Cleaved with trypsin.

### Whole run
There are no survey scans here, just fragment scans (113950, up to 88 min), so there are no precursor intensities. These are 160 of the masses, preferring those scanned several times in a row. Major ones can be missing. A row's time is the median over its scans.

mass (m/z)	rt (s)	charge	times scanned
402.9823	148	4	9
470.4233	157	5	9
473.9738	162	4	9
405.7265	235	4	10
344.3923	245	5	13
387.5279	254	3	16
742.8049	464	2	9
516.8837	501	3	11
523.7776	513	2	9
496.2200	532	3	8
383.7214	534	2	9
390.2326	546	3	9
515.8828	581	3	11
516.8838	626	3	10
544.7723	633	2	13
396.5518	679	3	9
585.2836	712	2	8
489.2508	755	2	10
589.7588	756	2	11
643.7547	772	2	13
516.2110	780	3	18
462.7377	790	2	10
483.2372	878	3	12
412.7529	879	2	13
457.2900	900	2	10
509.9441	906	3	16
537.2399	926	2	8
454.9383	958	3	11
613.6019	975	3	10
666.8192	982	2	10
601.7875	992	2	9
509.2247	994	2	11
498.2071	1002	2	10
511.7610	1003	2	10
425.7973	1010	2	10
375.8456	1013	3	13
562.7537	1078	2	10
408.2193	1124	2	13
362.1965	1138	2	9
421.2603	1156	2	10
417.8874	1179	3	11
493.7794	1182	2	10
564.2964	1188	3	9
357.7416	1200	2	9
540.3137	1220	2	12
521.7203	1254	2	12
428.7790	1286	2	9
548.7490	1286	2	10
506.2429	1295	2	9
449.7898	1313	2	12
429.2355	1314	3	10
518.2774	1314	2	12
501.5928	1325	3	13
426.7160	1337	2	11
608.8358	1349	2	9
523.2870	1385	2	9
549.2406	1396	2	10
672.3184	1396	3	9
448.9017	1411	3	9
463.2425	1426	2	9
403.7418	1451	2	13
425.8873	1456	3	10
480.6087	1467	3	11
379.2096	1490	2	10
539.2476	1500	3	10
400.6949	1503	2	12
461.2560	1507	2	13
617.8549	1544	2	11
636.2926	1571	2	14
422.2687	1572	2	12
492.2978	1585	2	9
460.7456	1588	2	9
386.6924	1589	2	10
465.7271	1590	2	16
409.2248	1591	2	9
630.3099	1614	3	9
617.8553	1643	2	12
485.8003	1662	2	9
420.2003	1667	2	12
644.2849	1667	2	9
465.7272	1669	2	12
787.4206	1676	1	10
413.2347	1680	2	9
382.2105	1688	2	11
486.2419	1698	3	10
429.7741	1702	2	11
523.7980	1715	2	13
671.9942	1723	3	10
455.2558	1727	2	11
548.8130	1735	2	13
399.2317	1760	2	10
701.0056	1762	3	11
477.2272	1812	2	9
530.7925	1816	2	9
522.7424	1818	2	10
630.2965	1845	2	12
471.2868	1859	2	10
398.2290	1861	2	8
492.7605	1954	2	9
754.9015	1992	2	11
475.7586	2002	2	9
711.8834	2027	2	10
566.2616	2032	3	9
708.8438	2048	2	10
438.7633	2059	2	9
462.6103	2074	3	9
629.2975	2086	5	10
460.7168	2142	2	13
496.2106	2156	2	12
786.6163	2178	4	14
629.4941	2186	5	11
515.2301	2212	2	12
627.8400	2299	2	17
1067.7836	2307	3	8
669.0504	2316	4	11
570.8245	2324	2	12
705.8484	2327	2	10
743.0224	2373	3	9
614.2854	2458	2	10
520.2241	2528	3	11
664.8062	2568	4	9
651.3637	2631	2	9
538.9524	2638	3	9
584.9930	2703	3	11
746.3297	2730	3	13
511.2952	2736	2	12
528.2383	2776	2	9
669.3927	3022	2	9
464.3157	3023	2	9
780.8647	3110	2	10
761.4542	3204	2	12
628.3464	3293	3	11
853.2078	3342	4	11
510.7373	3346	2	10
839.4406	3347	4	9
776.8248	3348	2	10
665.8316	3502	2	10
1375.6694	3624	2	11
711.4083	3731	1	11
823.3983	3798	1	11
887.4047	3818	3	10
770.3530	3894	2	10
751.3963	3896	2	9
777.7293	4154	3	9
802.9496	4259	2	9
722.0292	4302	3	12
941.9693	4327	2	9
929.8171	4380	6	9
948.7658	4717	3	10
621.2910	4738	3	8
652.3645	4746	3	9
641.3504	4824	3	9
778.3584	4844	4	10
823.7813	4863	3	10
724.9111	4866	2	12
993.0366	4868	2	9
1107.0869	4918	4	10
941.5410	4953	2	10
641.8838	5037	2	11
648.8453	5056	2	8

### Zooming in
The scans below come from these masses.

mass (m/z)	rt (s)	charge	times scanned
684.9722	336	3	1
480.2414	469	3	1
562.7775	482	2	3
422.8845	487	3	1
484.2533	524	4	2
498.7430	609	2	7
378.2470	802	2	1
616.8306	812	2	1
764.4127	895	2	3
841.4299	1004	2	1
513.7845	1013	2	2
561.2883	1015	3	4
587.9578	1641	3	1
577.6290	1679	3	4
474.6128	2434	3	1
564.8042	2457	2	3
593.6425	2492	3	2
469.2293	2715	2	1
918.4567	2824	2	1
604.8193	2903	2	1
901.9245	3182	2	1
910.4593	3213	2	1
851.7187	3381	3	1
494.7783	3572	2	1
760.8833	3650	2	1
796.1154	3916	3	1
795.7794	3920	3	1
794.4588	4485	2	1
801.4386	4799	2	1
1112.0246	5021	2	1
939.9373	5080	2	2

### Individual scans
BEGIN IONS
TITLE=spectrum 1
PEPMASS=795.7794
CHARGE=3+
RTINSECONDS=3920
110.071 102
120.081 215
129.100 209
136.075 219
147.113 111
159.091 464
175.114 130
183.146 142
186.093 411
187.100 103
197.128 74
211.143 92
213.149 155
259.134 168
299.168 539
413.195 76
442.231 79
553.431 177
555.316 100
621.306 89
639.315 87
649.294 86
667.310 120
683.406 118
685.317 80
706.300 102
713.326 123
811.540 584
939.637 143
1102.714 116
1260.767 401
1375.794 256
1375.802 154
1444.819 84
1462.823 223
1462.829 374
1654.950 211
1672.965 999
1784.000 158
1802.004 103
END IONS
Peaks accounted for:
m/z 811.54: y7
m/z 939.64: y8 +K
m/z 1260.77: y11 +GTY
m/z 1375.79: y12 +N(+0.98)
m/z 1462.83: y13 +S
m/z 1672.97: y15 +PL
m/z 1802.00: y16 +E
m/z 299.17: b3 +NAI
m/z 1444.82: y13-18
m/z 1654.95: y15-18
m/z 1784.00: y16-18
m/z 211.14: internal PL
m/z 136.08: Imm-Y
m/z 159.09: Imm-W
Best match: NAIVWEPLSN(+0.98)GTYKPTLVLLR
Est. probability: 0.90

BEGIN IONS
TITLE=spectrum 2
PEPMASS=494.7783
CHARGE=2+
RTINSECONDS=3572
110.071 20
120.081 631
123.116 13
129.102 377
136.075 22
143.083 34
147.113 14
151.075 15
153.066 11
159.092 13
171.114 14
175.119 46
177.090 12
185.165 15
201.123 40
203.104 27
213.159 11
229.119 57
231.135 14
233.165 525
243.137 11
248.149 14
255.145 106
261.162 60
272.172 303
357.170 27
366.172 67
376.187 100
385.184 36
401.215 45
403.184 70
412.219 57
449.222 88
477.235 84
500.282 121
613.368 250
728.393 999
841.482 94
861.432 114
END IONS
Peaks accounted for:
m/z 175.12: y1 +R
m/z 272.17: y2 +P
m/z 401.22: y3 +E
m/z 500.28: y4 +V
m/z 613.37: y5 +L
m/z 728.39: y6 +D
m/z 841.48: y7 +I
m/z 261.16: b2 +FI
m/z 376.19: b3 +D
m/z 255.15: y2-17
m/z 233.17: a2
m/z 185.17: internal LV-28
m/z 201.12: internal ID-28
m/z 213.16: internal LV
m/z 229.12: internal ID
m/z 120.08: Imm-F
Best match: FIDLVEPR
Est. probability: 0.99

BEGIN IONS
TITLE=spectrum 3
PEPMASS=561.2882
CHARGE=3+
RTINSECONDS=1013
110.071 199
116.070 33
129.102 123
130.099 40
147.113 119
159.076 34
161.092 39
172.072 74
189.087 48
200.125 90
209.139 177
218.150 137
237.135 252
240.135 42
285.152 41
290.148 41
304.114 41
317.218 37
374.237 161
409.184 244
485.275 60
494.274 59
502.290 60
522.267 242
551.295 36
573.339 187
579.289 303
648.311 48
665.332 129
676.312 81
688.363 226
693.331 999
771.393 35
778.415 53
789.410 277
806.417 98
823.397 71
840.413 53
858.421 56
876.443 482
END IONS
Peaks accounted for:
m/z 147.11: y1 +K
m/z 218.15: y2 +A
m/z 317.22: y3 +V
m/z 374.24: y4 +G
m/z 573.34: y6 +AQ
m/z 688.36: y7 +D
m/z 789.41: y8 +T
m/z 876.44: y9 +S
m/z 237.14: b2 +HV
m/z 409.18: b4 +GD
m/z 522.27: b5 +L
m/z 579.29: b6 +G
m/z 290.15: b6^2+
m/z 693.33: b7 +N
m/z 806.42: b8 +I
m/z 129.10: y1-18
m/z 485.28: y5-17
m/z 771.39: y8-18
m/z 209.14: a2
m/z 494.27: a5
m/z 551.30: a6
m/z 665.33: a7
m/z 161.09: internal ST-28
m/z 172.07: internal GN
m/z 189.09: internal ST
m/z 304.11: internal STD
m/z 110.07: Imm-H
Best match: HVGDLGNISTDAQGVAK
Est. probability: 0.99

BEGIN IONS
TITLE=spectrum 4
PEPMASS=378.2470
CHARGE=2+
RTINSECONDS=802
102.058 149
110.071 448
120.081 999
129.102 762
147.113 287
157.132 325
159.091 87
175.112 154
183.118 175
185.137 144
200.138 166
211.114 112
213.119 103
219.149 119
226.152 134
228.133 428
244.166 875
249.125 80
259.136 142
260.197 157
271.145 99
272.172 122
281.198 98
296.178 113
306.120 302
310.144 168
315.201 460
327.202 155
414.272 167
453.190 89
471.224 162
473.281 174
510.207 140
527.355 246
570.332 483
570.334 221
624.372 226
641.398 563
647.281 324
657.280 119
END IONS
Peaks accounted for:
m/z 147.11: y1 +K
m/z 244.17: y2 +P
m/z 315.20: y3 +A
m/z 414.27: y4 +V
m/z 527.36: y5 +L
m/z 641.40: y6 +N
m/z 228.13: b2 +IN
m/z 129.10: y1-18
m/z 624.37: y6-17
m/z 200.14: a2
m/z 327.20: internal NLV
Best match: INLVAPK isolated at M+1
Est. probability: 0.99

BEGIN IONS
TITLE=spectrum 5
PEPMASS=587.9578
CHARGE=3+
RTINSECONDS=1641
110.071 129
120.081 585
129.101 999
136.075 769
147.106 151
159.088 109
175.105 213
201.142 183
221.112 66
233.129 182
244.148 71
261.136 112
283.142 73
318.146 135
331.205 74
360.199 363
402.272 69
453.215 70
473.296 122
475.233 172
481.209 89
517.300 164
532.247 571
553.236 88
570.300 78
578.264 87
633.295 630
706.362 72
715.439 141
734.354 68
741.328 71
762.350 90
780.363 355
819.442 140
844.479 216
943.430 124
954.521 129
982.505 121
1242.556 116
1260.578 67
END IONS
Peaks accounted for:
m/z 360.20: y4
m/z 532.25: y6 +GD
m/z 633.30: y7 +T
m/z 780.36: y8 +F
m/z 943.43: y9 +Y
m/z 1260.58: y12 +PGY
m/z 819.44: b7
m/z 982.51: b8 +Y
m/z 762.35: y8-18
m/z 1242.56: y12-18
m/z 318.15: internal YPG
m/z 481.21: internal YPGY
m/z 578.26: internal PYPGY
m/z 741.33: internal PYPGYY
m/z 120.08: Imm-F
m/z 136.08: Imm-Y
Best match: LKPYPGYYFTGDGAGR
Est. probability: 0.90

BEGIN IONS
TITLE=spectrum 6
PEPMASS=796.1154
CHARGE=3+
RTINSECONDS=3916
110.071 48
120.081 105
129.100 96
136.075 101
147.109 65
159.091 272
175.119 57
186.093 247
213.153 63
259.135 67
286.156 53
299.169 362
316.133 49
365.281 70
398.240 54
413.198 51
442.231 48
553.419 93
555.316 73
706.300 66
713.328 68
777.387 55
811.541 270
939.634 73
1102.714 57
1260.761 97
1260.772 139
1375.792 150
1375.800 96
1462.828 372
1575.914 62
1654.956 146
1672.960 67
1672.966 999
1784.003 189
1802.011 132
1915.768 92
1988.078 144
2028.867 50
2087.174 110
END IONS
Peaks accounted for:
m/z 175.12: y1 +R
m/z 811.54: y7
m/z 939.63: y8 +K
m/z 1260.77: y11 +GTY
m/z 1375.79: y12 +N(+0.98)
m/z 1462.83: y13 +S
m/z 1575.91: y14 +L
m/z 1672.97: y15 +P
m/z 1802.01: y16 +E
m/z 1988.08: y17 +W
m/z 2087.17: y18 +V
m/z 299.17: b3 +NAI
m/z 398.24: b4 +V
m/z 1654.96: y15-18
m/z 1784.00: y16-18
m/z 286.16: internal VW
m/z 136.08: Imm-Y
m/z 159.09: Imm-W
Best match: NAIVWEPLSN(+0.98)GTYKPTLVLLR isolated at M+1
Est. probability: 0.90

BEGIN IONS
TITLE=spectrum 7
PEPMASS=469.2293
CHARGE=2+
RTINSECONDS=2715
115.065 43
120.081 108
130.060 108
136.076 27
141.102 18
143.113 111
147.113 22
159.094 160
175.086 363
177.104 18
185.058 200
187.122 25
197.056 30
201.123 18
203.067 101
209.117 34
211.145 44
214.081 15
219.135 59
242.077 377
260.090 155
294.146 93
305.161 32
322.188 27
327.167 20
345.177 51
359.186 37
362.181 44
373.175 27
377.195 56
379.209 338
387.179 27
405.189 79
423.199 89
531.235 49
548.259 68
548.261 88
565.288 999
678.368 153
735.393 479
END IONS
Peaks accounted for:
m/z 322.19: y2 +FR
m/z 379.21: y3 +G
m/z 565.29: y4 +W
m/z 678.37: y5 +L
m/z 735.39: y6 +G
m/z 203.07: b2 +DS
m/z 260.09: b3 +G
m/z 373.18: b4 +L
m/z 305.16: y2-17
m/z 362.18: y3-17
m/z 548.26: y4-17
m/z 185.06: b2-18
m/z 242.08: b3-18
m/z 345.18: a4
m/z 120.08: Imm-F
m/z 159.09: Imm-W
Best match: DSGLWGFR
Est. probability: 0.99

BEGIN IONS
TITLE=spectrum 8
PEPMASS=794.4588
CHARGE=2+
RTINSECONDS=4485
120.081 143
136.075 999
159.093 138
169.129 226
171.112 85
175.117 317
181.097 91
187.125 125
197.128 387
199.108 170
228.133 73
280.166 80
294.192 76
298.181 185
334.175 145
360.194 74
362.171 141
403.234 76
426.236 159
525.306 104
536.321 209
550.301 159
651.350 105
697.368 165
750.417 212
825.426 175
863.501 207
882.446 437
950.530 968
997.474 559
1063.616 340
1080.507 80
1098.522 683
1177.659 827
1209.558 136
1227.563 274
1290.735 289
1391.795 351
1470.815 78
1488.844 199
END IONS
Peaks accounted for:
m/z 175.12: y1 +R
m/z 536.32: y4 +LTF
m/z 651.35: y5 +D
m/z 750.42: y6 +V
m/z 863.50: y7 +L
m/z 950.53: y8 +S
m/z 1063.62: y9 +I
m/z 1177.66: y10 +N
m/z 1290.74: y11 +I
m/z 1391.80: y12 +T
m/z 1488.84: y13 +P
m/z 197.13: b2 +VP
m/z 298.18: b3 +T
m/z 525.31: b5 +IN
m/z 280.17: b3-18
m/z 171.11: internal PT-28
m/z 181.10: internal PT-18
m/z 199.11: internal PT
m/z 228.13: internal IN
m/z 426.24: internal PTIN
m/z 120.08: Imm-F
Best match: VPTINISLVDLTFR
Est. probability: 0.99

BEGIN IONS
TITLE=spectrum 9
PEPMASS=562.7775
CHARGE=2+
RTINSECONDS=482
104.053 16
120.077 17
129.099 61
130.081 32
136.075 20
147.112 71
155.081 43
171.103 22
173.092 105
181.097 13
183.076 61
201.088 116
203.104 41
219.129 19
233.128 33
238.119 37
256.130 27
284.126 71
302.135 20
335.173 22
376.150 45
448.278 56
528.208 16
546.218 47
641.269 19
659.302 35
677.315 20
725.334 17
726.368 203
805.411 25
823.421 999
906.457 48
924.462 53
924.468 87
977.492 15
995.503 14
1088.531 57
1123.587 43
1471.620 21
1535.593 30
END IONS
Peaks accounted for:
m/z 147.11: y1 +K
m/z 448.28: y4 +STI
m/z 726.37: y6 +YD
m/z 823.42: y7 +P
m/z 924.47: y8 +T
m/z 995.50: y9 +A
m/z 201.09: b2 +EA
m/z 302.14: b3 +T
m/z 805.41: y7-18
m/z 906.46: y8-18
m/z 977.49: y9-18
m/z 183.08: b2-18
m/z 284.13: b3-18
m/z 173.09: a2
m/z 376.15: internal PYD
m/z 677.32: internal PYDSTI
m/z 136.08: Imm-Y
Best match: EATPYDSTIK
Est. probability: 0.99

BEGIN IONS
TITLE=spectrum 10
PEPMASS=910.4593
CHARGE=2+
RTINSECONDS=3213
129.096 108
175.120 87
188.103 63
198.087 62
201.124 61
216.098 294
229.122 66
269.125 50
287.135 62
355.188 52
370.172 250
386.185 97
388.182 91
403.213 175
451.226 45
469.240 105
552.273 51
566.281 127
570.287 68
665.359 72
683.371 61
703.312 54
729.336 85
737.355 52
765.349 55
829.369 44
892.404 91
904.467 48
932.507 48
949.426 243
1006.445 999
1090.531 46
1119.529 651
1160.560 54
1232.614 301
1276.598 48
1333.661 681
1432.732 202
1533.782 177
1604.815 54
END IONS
Peaks accounted for:
m/z 175.12: y1 +R
m/z 403.21: y3 +PM
m/z 566.28: y4 +Y
m/z 729.34: y5 +Y
m/z 892.40: y6 +Y
m/z 949.43: y7 +G
m/z 1006.45: y8 +G
m/z 1119.53: y9 +L
m/z 1232.61: y10 +L
m/z 1333.66: y11 +T
m/z 1432.73: y12 +V
m/z 1533.78: y13 +T
m/z 1604.82: y14 +A
m/z 216.10: b2 +NT
m/z 287.14: b3 +A
m/z 388.18: b4 +T
m/z 386.19: y3-17
m/z 198.09: b2-18
m/z 269.13: b3-18
m/z 370.17: b4-18
m/z 469.24: b5-18
m/z 570.29: b6-18
m/z 683.37: b7-18
m/z 188.10: a2
m/z 201.12: internal TV
Best match: NTATVTLLGGYYYPMR
Est. probability: 0.99

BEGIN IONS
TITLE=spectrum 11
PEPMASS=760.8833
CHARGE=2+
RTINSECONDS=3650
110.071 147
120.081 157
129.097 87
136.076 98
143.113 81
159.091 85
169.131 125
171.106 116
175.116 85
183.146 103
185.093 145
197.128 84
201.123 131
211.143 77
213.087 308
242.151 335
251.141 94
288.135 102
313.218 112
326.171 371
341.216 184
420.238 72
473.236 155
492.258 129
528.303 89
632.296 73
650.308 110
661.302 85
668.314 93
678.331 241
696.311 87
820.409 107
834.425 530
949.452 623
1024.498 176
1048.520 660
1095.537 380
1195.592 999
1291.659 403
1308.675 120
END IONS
Peaks accounted for:
m/z 492.26: y4
m/z 678.33: y5 +W
m/z 834.43: y7 +GV
m/z 949.45: y8 +D
m/z 1048.52: y9 +V
m/z 1195.59: y10 +F
m/z 1308.68: y11 +I
m/z 213.09: b2 +DP
m/z 326.17: b3 +I
m/z 473.24: b4 +F
m/z 661.30: y5-17
m/z 185.09: a2
m/z 211.14: internal PI
m/z 120.08: Imm-F
m/z 136.08: Imm-Y
m/z 159.09: Imm-W
Best match: DPIFVDGVWGPYR
Est. probability: 0.99

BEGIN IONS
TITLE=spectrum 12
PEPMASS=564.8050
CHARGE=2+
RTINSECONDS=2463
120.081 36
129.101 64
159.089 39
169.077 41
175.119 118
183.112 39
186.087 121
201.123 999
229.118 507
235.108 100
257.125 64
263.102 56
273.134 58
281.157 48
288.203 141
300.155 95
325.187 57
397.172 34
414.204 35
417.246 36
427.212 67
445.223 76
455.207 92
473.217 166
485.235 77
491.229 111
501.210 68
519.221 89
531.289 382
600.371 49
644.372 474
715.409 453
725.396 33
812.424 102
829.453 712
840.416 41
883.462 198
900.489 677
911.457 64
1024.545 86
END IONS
Peaks accounted for:
m/z 175.12: y1 +R
m/z 288.20: y2 +I
m/z 417.25: y3 +E
m/z 531.29: y4 +N
m/z 644.37: y5 +I
m/z 715.41: y6 +A
m/z 829.45: y7 +N
m/z 900.49: y8 +A
m/z 229.12: b2 +DL
m/z 300.16: b3 +A
m/z 485.24: b5 +NA
m/z 812.42: y7-17
m/z 883.46: y8-17
m/z 397.17: b4-17
m/z 201.12: a2
m/z 186.09: internal AN
m/z 257.13: internal ANA
Best match: DLANAINEIR
Est. probability: 0.99

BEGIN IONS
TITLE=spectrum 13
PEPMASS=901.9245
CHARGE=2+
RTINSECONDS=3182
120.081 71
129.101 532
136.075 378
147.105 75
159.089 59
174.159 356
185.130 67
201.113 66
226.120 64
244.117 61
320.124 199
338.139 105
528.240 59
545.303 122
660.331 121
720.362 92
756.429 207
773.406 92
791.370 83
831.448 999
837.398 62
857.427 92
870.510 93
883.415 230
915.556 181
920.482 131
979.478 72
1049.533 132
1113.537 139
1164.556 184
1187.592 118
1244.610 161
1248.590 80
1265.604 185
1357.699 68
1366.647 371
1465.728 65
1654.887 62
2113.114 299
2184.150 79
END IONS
Peaks accounted for:
m/z 545.30: y5
m/z 660.33: y6 +D
m/z 773.41: y7 +L
m/z 920.48: y8 +F
m/z 1049.53: y9 +E
m/z 1164.56: y10 +D
m/z 1265.60: y11 +T
m/z 1366.65: y12 +T
m/z 1465.73: y13 +V
m/z 338.14: b3 +SSY
m/z 1248.59: y11-17
m/z 320.12: b3-18
m/z 120.08: Imm-F
m/z 136.08: Imm-Y
Best match: SSYVTTDEFLDAVEAR
Est. probability: 0.99

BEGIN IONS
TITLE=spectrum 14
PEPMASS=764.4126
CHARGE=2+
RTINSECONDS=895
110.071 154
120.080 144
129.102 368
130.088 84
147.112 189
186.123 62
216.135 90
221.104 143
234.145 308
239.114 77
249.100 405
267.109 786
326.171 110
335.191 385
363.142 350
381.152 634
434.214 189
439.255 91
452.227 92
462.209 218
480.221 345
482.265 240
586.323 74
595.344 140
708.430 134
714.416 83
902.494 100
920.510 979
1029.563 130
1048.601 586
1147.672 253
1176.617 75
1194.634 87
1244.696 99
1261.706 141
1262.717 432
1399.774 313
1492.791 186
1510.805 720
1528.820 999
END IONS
Peaks accounted for:
m/z 147.11: y1 +K
m/z 234.15: y2 +S
m/z 335.19: y3 +T
m/z 482.27: y4 +F
m/z 595.34: y5 +L
m/z 708.43: y6 +I
m/z 920.51: y8 +PD
m/z 1048.60: y9 +K
m/z 1147.67: y10 +V
m/z 1261.71: y11 +N
m/z 267.11: b2 +EH
m/z 381.15: b3 +N
m/z 480.22: b4 +V
m/z 129.10: y1-18
m/z 130.09: y1-17
m/z 216.14: y2-18
m/z 902.49: y8-18
m/z 1244.70: y11-17
m/z 249.10: b2-18
m/z 363.14: b3-18
m/z 462.21: b4-18
m/z 1176.62: b10-17
m/z 239.11: a2
m/z 452.23: a4
m/z 326.17: internal PDI
m/z 439.26: internal PDIL
m/z 586.32: internal PDILF
m/z 110.07: Imm-H
m/z 120.08: Imm-F
Best match: EHNVKPDILFTSK
Est. probability: 0.99

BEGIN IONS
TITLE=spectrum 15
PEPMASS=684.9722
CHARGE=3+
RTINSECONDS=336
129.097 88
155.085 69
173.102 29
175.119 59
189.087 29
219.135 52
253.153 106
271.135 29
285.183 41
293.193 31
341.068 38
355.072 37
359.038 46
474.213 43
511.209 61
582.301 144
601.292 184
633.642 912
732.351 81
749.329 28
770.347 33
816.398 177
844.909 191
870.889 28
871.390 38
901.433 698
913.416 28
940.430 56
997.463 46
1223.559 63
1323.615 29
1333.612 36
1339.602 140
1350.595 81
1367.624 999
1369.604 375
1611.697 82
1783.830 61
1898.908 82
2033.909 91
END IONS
Peaks accounted for: -
Best match: none found

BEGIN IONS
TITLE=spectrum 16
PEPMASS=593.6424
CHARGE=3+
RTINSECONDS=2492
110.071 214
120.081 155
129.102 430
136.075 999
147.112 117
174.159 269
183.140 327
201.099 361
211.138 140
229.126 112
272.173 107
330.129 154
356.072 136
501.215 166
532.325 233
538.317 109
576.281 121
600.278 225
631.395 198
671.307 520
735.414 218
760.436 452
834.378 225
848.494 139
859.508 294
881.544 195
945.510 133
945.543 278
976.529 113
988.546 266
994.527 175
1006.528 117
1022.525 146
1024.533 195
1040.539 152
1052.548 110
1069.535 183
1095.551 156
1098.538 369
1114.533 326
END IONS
Peaks accounted for:
m/z 147.11: y1 +K
m/z 735.41: y6
m/z 848.49: y7 +I
m/z 945.54: y8 +P
m/z 501.22: b4
m/z 600.28: b5 +V
m/z 671.31: b6 +A
m/z 834.38: b7 +Y
m/z 129.10: y1-18
m/z 881.54: y8-64
m/z 110.07: Imm-H
m/z 120.08: Imm-F
m/z 136.08: Imm-Y
Best match: HSEFVAYPIQLM(+15.99)VTK
Est. probability: 0.99

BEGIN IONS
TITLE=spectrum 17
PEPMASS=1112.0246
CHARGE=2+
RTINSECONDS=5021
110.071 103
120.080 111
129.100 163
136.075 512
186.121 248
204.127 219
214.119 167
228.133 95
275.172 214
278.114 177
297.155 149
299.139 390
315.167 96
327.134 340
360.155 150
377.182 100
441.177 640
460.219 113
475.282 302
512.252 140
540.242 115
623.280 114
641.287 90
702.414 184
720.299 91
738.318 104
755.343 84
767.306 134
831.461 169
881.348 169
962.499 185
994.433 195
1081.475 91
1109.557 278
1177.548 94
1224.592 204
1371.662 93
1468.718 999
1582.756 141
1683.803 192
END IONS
Peaks accounted for:
m/z 275.17: y3 +AGK
m/z 702.41: y7
m/z 831.46: y8 +E
m/z 962.50: y9 +M
m/z 1109.56: y10 +F
m/z 1224.59: y11 +D
m/z 1371.66: y12 +F
m/z 1468.72: y13 +P
m/z 1582.76: y14 +N
m/z 1683.80: y15 +T
m/z 327.13: b2 +YY
m/z 441.18: b3 +N
m/z 540.24: b4 +V
m/z 641.29: b5 +T
m/z 755.34: b6 +N
m/z 623.28: b5-18
m/z 299.14: a2
m/z 512.25: a4
m/z 214.12: internal NV
m/z 228.13: internal NI
m/z 278.11: internal YN
m/z 297.16: internal NVT-18
m/z 315.17: internal NVT
m/z 360.16: internal PFD
m/z 377.18: internal YNV
m/z 460.22: internal TNPF
m/z 767.31: internal PFDFME
m/z 120.08: Imm-F
m/z 136.08: Imm-Y
Best match: YYNVTNPFDFMENISLAGK
Est. probability: 0.99

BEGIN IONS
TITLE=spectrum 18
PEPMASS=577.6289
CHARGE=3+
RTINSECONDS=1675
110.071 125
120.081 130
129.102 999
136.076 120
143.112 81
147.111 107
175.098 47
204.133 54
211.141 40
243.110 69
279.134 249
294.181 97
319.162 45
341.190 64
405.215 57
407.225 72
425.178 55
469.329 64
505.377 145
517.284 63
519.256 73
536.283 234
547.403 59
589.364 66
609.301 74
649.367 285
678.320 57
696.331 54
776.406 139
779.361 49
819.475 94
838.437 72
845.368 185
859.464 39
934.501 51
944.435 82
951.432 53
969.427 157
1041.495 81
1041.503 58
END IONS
Peaks accounted for:
m/z 147.11: y1 +K
m/z 294.18: y2 +F
m/z 536.28: y4 +NQ
m/z 649.37: y5 +I
m/z 819.48: y7 +GL
m/z 934.50: y8 +N(+0.98)
m/z 609.30: b6
m/z 696.33: b7 +S
m/z 969.43: b10 +TN(+0.98)G
m/z 129.10: y1-18
m/z 405.22: y3-17
m/z 519.26: y4-17
m/z 678.32: b7-18
m/z 779.36: b8-18
m/z 425.18: internal ATHD
m/z 110.07: Imm-H
m/z 120.08: Imm-F
Best match: IATHDASTN(+0.98)GLINQFK
Est. probability: 0.99

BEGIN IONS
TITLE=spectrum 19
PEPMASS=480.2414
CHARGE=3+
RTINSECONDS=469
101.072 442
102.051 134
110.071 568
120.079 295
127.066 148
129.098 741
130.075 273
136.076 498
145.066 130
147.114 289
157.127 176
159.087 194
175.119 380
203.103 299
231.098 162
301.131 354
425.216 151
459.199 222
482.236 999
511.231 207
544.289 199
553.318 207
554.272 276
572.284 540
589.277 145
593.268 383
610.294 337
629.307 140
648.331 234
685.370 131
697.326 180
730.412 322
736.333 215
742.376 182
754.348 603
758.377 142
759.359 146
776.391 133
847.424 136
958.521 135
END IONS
Peaks accounted for:
m/z 175.12: y1 +R
m/z 425.22: y3 +SY
m/z 482.24: y4 +G
m/z 610.29: y5 +Q
m/z 697.33: y6 +S
m/z 754.35: y7 +G
m/z 301.13: b2 +YH
m/z 459.20: b4 +GT
m/z 572.28: b5 +L
m/z 685.37: b6 +I
m/z 593.27: y5-17
m/z 736.33: y7-18
m/z 554.27: b5-18
m/z 544.29: a5
m/z 101.07: Imm-Q
m/z 110.07: Imm-H
m/z 136.08: Imm-Y
Best match: YHGTLIGSQGSYR
Est. probability: 0.99

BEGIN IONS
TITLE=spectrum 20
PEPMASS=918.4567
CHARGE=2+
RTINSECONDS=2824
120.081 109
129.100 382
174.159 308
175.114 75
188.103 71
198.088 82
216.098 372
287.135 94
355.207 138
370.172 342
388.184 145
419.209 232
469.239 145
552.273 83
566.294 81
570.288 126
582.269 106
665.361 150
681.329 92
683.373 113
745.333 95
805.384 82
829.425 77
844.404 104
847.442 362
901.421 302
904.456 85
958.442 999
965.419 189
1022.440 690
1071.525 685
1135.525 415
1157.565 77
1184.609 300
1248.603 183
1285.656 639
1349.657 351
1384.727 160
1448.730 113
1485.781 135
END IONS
Relative to scan 10, this peptide measures about 15.99 Da heavier. Recurring here: scan 10's b2, b3 and b4. Moved by the same mass: scan 10's y3 to 419.21, y4 to 582.27, y5 to 745.33, y7 to 965.42, y8 to 1022.44.
Peaks accounted for:
m/z 419.21: y3 +PM(+15.99)R
m/z 582.27: y4 +Y
m/z 745.33: y5 +Y
m/z 965.42: y7 +GY
m/z 1022.44: y8 +G
m/z 1135.53: y9 +L
m/z 1248.60: y10 +L
m/z 1349.66: y11 +T
m/z 1448.73: y12 +V
m/z 216.10: b2 +NT
m/z 287.14: b3 +A
m/z 388.18: b4 +T
m/z 355.21: y3-64
m/z 844.40: y6-64
m/z 901.42: y7-64
m/z 958.44: y8-64
m/z 1071.53: y9-64
m/z 1184.61: y10-64
m/z 1285.66: y11-64
m/z 1384.73: y12-64
m/z 1485.78: y13-64
m/z 198.09: b2-18
m/z 370.17: b4-18
m/z 469.24: b5-18
m/z 570.29: b6-18
m/z 683.37: b7-18
m/z 188.10: a2
Best match: NTATVTLLGGYYYPM(+15.99)R
Est. probability: 0.80
Lower-ranked matches: NTATVTLLGGYYYP(+15.99)MR, probability 0.15

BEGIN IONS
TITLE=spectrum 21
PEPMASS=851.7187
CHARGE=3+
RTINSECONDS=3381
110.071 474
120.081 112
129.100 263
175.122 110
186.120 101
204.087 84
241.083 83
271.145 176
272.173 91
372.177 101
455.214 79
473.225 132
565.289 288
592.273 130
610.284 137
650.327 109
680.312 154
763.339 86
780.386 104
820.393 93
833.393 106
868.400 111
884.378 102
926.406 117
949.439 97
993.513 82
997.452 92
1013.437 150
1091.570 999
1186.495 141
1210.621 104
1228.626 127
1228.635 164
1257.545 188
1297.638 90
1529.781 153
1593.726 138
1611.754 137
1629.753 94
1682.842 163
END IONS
Peaks accounted for:
m/z 175.12: y1 +R
m/z 1186.50: y10
m/z 1257.55: y11 +A
m/z 763.34: b7
m/z 926.41: b8 +Y
m/z 833.39: y7-18
m/z 110.07: Imm-H
m/z 120.08: Imm-F
Best match: THPSEPNYLASVAGDYFALDDDR
Est. probability: 0.60

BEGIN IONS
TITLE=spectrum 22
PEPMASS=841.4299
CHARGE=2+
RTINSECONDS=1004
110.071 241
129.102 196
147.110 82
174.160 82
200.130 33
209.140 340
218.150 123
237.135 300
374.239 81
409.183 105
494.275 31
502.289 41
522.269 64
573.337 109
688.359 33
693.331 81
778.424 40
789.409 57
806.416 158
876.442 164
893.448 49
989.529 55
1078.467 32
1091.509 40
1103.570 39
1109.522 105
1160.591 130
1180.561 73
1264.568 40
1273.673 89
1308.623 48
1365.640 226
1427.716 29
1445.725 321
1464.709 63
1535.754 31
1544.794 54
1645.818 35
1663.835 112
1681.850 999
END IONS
Same neutral mass as scan 3, in a different charge state and at about the same time. Shared peaks include that scan's b8, y1, y2, y4, y6, y7, y8 and y9.
Peaks accounted for:
m/z 147.11: y1 +K
m/z 218.15: y2 +A
m/z 374.24: y4 +GV
m/z 573.34: y6 +AQ
m/z 688.36: y7 +D
m/z 789.41: y8 +T
m/z 876.44: y9 +S
m/z 989.53: y10 +I
m/z 1103.57: y11 +N
m/z 1160.59: y12 +G
m/z 1273.67: y13 +L
m/z 1445.73: y15 +GD
m/z 1544.79: y16 +V
m/z 237.14: b2 +HV
m/z 409.18: b4 +GD
m/z 522.27: b5 +L
m/z 693.33: b7 +GN
m/z 806.42: b8 +I
m/z 893.45: b9 +S
m/z 1109.52: b11 +TD
m/z 1180.56: b12 +A
m/z 1308.62: b13 +Q
m/z 1365.64: b14 +G
m/z 1464.71: b15 +V
m/z 1535.75: b16 +A
m/z 129.10: y1-18
m/z 1427.72: y15-18
m/z 1091.51: b11-18
m/z 209.14: a2
m/z 494.28: a5
m/z 778.42: a8
m/z 1681.85: precursor
m/z 110.07: Imm-H
Best match: HVGDLGNISTDAQGVAK
Est. probability: 0.99

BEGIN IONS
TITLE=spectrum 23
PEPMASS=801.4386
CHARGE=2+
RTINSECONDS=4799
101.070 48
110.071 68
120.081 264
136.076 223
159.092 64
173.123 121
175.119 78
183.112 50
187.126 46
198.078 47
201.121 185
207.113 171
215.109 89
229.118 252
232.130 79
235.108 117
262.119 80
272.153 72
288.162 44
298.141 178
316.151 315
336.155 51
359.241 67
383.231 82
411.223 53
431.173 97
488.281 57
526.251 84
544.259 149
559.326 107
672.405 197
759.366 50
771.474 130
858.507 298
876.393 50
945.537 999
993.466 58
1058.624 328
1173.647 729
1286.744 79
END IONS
Peaks accounted for:
m/z 175.12: y1 +R
m/z 359.24: y3 +AI
m/z 488.28: y4 +E
m/z 559.33: y5 +A
m/z 672.41: y6 +L
m/z 771.47: y7 +V
m/z 858.51: y8 +S
m/z 945.54: y9 +S
m/z 1058.62: y10 +I
m/z 1173.65: y11 +D
m/z 1286.74: y12 +I
m/z 229.12: b2 +LD
m/z 316.15: b3 +S
m/z 544.26: b5 +ID
m/z 298.14: b3-18
m/z 411.22: b4-18
m/z 526.25: b5-18
m/z 201.12: a2
Best match: LDSIDISSVLAEAIR
Est. probability: 0.99

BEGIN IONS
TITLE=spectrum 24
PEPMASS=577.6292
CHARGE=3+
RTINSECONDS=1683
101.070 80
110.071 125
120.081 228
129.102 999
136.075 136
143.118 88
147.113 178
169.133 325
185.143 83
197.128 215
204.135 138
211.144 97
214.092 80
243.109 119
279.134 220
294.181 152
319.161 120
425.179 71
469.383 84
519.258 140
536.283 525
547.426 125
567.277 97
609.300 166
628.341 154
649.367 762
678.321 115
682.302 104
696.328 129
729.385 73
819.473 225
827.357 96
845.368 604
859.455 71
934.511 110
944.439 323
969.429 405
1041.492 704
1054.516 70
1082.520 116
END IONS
The same precursor as scan 18 and at about the same time. The peaks in common include that scan's b6, b7, b10, y1, y2, y4, y5 and y7.
Peaks accounted for:
m/z 147.11: y1 +K
m/z 294.18: y2 +F
m/z 536.28: y4 +NQ
m/z 649.37: y5 +I
m/z 819.47: y7 +GL
m/z 609.30: b6
m/z 696.33: b7 +S
m/z 969.43: b10 +TN(+0.98)G
m/z 1082.52: b11 +L
m/z 129.10: y1-18
m/z 519.26: y4-17
m/z 678.32: b7-18
m/z 1054.52: a11
m/z 425.18: internal ATHD
m/z 101.07: Imm-Q
m/z 110.07: Imm-H
m/z 120.08: Imm-F
Best match: IATHDASTN(+0.98)GLINQFK
Est. probability: 0.98

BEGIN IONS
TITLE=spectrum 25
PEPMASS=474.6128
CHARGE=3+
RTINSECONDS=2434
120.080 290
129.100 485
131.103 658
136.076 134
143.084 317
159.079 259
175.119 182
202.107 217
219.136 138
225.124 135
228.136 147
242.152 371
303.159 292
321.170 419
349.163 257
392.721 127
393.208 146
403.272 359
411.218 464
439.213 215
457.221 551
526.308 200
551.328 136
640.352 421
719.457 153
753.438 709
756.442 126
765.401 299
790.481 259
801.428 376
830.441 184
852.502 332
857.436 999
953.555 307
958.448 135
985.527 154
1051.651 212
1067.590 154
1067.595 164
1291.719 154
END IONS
Peaks accounted for:
m/z 175.12: y1 +R
m/z 526.31: y4 +HIT
m/z 640.35: y5 +N
m/z 753.44: y6 +L
m/z 852.50: y7 +V
m/z 953.56: y8 +T
m/z 1067.60: y9 +N
m/z 242.15: b2 +LQ
m/z 1291.72: y11-17
m/z 225.12: b2-17
Best match: LQLNTVLNHITR
Est. probability: 0.99

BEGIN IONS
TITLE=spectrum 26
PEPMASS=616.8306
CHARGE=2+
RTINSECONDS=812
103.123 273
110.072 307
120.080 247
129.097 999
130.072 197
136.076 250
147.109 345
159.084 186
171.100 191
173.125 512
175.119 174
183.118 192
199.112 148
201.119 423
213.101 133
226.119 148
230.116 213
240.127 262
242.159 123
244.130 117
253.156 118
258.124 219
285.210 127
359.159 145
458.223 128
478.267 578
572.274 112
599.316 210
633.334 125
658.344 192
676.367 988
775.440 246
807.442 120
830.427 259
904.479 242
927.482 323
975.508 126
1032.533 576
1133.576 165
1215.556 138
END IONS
Peaks accounted for:
m/z 478.27: y4
m/z 676.37: y6 +PT
m/z 775.44: y7 +V
m/z 904.48: y8 +E
m/z 975.51: y9 +A
m/z 1032.53: y10 +G
m/z 1133.58: y11 +T
m/z 458.22: b5
m/z 658.34: y6-18
m/z 359.16: internal TGAE
m/z 136.08: Imm-Y
Best match: VTGAEVPTPYAK
Est. probability: 0.99

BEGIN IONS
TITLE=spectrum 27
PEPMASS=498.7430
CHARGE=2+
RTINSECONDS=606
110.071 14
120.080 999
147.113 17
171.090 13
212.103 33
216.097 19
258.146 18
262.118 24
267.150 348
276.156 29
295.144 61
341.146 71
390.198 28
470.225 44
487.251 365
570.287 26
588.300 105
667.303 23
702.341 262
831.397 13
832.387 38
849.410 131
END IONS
Peaks accounted for:
m/z 147.11: y1 +K
m/z 276.16: y2 +E
m/z 390.20: y3 +N
m/z 487.25: y4 +P
m/z 588.30: y5 +T
m/z 702.34: y6 +N
m/z 849.41: y7 +F
m/z 295.14: b2 +FF
m/z 258.15: y2-18
m/z 470.23: y4-17
m/z 570.29: y5-18
m/z 831.40: y7-18
m/z 832.39: y7-17
m/z 267.15: a2
m/z 212.10: internal PN
m/z 216.10: internal NT
m/z 262.12: internal FN
m/z 341.15: internal PNE
m/z 120.08: Imm-F
Best match: FFNTPNEK
Est. probability: 0.99

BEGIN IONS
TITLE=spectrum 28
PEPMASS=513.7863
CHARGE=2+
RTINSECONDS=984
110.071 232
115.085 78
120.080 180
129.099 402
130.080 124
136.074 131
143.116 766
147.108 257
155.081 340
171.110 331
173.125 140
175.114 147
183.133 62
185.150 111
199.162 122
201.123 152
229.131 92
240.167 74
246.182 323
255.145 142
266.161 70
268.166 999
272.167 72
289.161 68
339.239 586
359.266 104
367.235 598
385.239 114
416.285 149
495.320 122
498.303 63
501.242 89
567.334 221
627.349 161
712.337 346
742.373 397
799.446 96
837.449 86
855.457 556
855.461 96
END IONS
Peaks accounted for:
m/z 498.30: y4
m/z 627.35: y5 +E
m/z 742.37: y6 +D
m/z 855.46: y7 +L
m/z 171.11: b2 +AV
m/z 266.16: y2-18
m/z 837.45: y7-18
m/z 143.12: a2
m/z 110.07: Imm-H
Best match: AVLDELTHK isolated at M+1
Est. probability: 0.99

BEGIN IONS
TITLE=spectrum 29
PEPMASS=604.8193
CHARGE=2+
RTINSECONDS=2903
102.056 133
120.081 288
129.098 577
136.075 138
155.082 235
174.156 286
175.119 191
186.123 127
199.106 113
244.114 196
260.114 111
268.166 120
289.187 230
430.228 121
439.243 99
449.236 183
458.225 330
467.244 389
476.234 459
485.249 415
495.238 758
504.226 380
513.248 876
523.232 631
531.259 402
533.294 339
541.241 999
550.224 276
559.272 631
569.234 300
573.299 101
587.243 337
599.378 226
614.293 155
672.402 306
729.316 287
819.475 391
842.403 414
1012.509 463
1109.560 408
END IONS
Peaks accounted for:
m/z 175.12: y1 +R
m/z 614.29: y4 +FYE
m/z 729.32: y5 +D
m/z 842.40: y6 +I
m/z 1012.51: y8 +GI
m/z 1109.56: y9 +P
m/z 102.06: Imm-E
m/z 120.08: Imm-F
m/z 136.08: Imm-Y
Best match: VPGIIDFYER
Est. probability: 0.99

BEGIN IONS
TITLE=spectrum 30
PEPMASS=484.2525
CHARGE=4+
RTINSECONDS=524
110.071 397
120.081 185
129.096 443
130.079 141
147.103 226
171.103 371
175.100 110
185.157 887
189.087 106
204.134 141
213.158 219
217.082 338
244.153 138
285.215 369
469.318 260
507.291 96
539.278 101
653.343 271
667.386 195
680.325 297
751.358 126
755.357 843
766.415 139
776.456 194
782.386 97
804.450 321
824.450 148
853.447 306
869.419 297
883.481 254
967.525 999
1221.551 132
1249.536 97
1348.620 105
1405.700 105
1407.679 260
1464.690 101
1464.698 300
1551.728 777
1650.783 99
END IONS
Peaks accounted for:
m/z 204.13: y2 +GK
m/z 507.29: y5 +GFV
m/z 883.48: y9
m/z 1407.68: y15
m/z 1464.70: y16 +G
m/z 1551.73: y17 +S
m/z 1650.78: y18 +V
m/z 110.07: Imm-H
m/z 120.08: Imm-F
Best match: VALVSGGGSGHEPAHAGFVGK
Est. probability: 0.90

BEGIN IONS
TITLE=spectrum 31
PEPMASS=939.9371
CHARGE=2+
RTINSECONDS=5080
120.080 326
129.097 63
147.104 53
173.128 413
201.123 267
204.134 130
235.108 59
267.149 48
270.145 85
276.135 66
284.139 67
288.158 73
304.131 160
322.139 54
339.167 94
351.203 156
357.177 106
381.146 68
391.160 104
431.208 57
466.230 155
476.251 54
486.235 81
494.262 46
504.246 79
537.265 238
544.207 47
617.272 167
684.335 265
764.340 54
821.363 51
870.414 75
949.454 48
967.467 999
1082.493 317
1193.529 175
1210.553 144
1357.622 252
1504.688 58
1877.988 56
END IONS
Peaks accounted for:
m/z 204.13: y2 +GK
m/z 351.20: y3 +F
m/z 466.23: y4 +D
m/z 537.27: y5 +A
m/z 684.34: y6 +F
m/z 870.41: y7 +W
m/z 967.47: y8 +P
m/z 1082.49: y9 +D
m/z 1210.55: y10 +Q
m/z 1357.62: y11 +F
m/z 1504.69: y12 +F
m/z 201.12: b2 +SL
m/z 288.16: b3 +S
m/z 949.45: y8-18
m/z 1193.53: y10-17
m/z 270.15: b3-18
m/z 357.18: b4-18
m/z 504.25: b5-18
m/z 173.13: a2
m/z 235.11: internal SF
m/z 276.14: internal FQ
m/z 284.14: internal PW
m/z 304.13: internal SSF-18
m/z 322.14: internal SSF
m/z 391.16: internal FQD
m/z 431.21: internal PWF
m/z 617.27: internal PWFAD
m/z 764.34: internal PWFADF
m/z 120.08: Imm-F
Best match: SLSSFFQDPWFADFGK
Est. probability: 0.99

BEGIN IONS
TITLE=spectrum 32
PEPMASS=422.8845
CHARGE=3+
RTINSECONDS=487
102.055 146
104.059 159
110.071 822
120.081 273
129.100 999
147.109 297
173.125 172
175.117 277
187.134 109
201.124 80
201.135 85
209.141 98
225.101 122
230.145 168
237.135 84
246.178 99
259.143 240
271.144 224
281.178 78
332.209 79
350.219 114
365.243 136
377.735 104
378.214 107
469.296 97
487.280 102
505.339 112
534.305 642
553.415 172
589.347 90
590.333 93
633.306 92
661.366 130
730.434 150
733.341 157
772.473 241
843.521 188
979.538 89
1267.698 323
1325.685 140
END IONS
Peaks accounted for:
m/z 175.12: y1 +R
m/z 534.31: y4 +PVY
m/z 237.14: b2 +HV
m/z 350.22: b3 +L
m/z 487.28: b4 +H
m/z 733.34: b6 +MD
m/z 259.14: y4-17^2+
m/z 332.21: b3-18
m/z 209.14: a2
m/z 110.07: Imm-H
Best match: HVLHMDPVYR
Est. probability: 0.98

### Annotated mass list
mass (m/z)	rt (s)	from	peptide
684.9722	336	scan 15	no label
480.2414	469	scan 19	YHGTLIGSQGSYR
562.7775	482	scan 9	EATPYDSTIK
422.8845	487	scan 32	HVLHMDPVYR
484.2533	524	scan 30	VALVSGGGSGHEPAHAGFVGK
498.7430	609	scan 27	FFNTPNEK
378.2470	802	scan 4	INLVAPK isolated at M+1
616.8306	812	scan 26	VTGAEVPTPYAK
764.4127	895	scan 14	EHNVKPDILFTSK
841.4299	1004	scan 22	HVGDLGNISTDAQGVAK
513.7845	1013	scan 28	AVLDELTHK isolated at M+1
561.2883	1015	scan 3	HVGDLGNISTDAQGVAK
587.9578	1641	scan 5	LKPYPGYYFTGDGAGR
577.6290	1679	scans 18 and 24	IATHDASTN(+0.98)GLINQFK
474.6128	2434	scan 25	LQLNTVLNHITR
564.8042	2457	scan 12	DLANAINEIR
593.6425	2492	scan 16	HSEFVAYPIQLM(+15.99)VTK
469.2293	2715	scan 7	DSGLWGFR
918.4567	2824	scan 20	NTATVTLLGGYYYPM(+15.99)R (site uncertain)
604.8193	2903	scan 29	VPGIIDFYER
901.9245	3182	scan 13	SSYVTTDEFLDAVEAR
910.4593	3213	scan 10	NTATVTLLGGYYYPMR
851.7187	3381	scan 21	THPSEPNYLASVAGDYFALDDDR (uncertain)
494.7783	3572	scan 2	FIDLVEPR
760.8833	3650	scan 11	DPIFVDGVWGPYR
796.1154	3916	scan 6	NAIVWEPLSN(+0.98)GTYKPTLVLLR isolated at M+1
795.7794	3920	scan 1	NAIVWEPLSN(+0.98)GTYKPTLVLLR
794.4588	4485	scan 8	VPTINISLVDLTFR
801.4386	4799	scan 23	LDSIDISSVLAEAIR
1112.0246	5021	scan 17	YYNVTNPFDFMENISLAGK
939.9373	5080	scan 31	SLSSFFQDPWFADFGK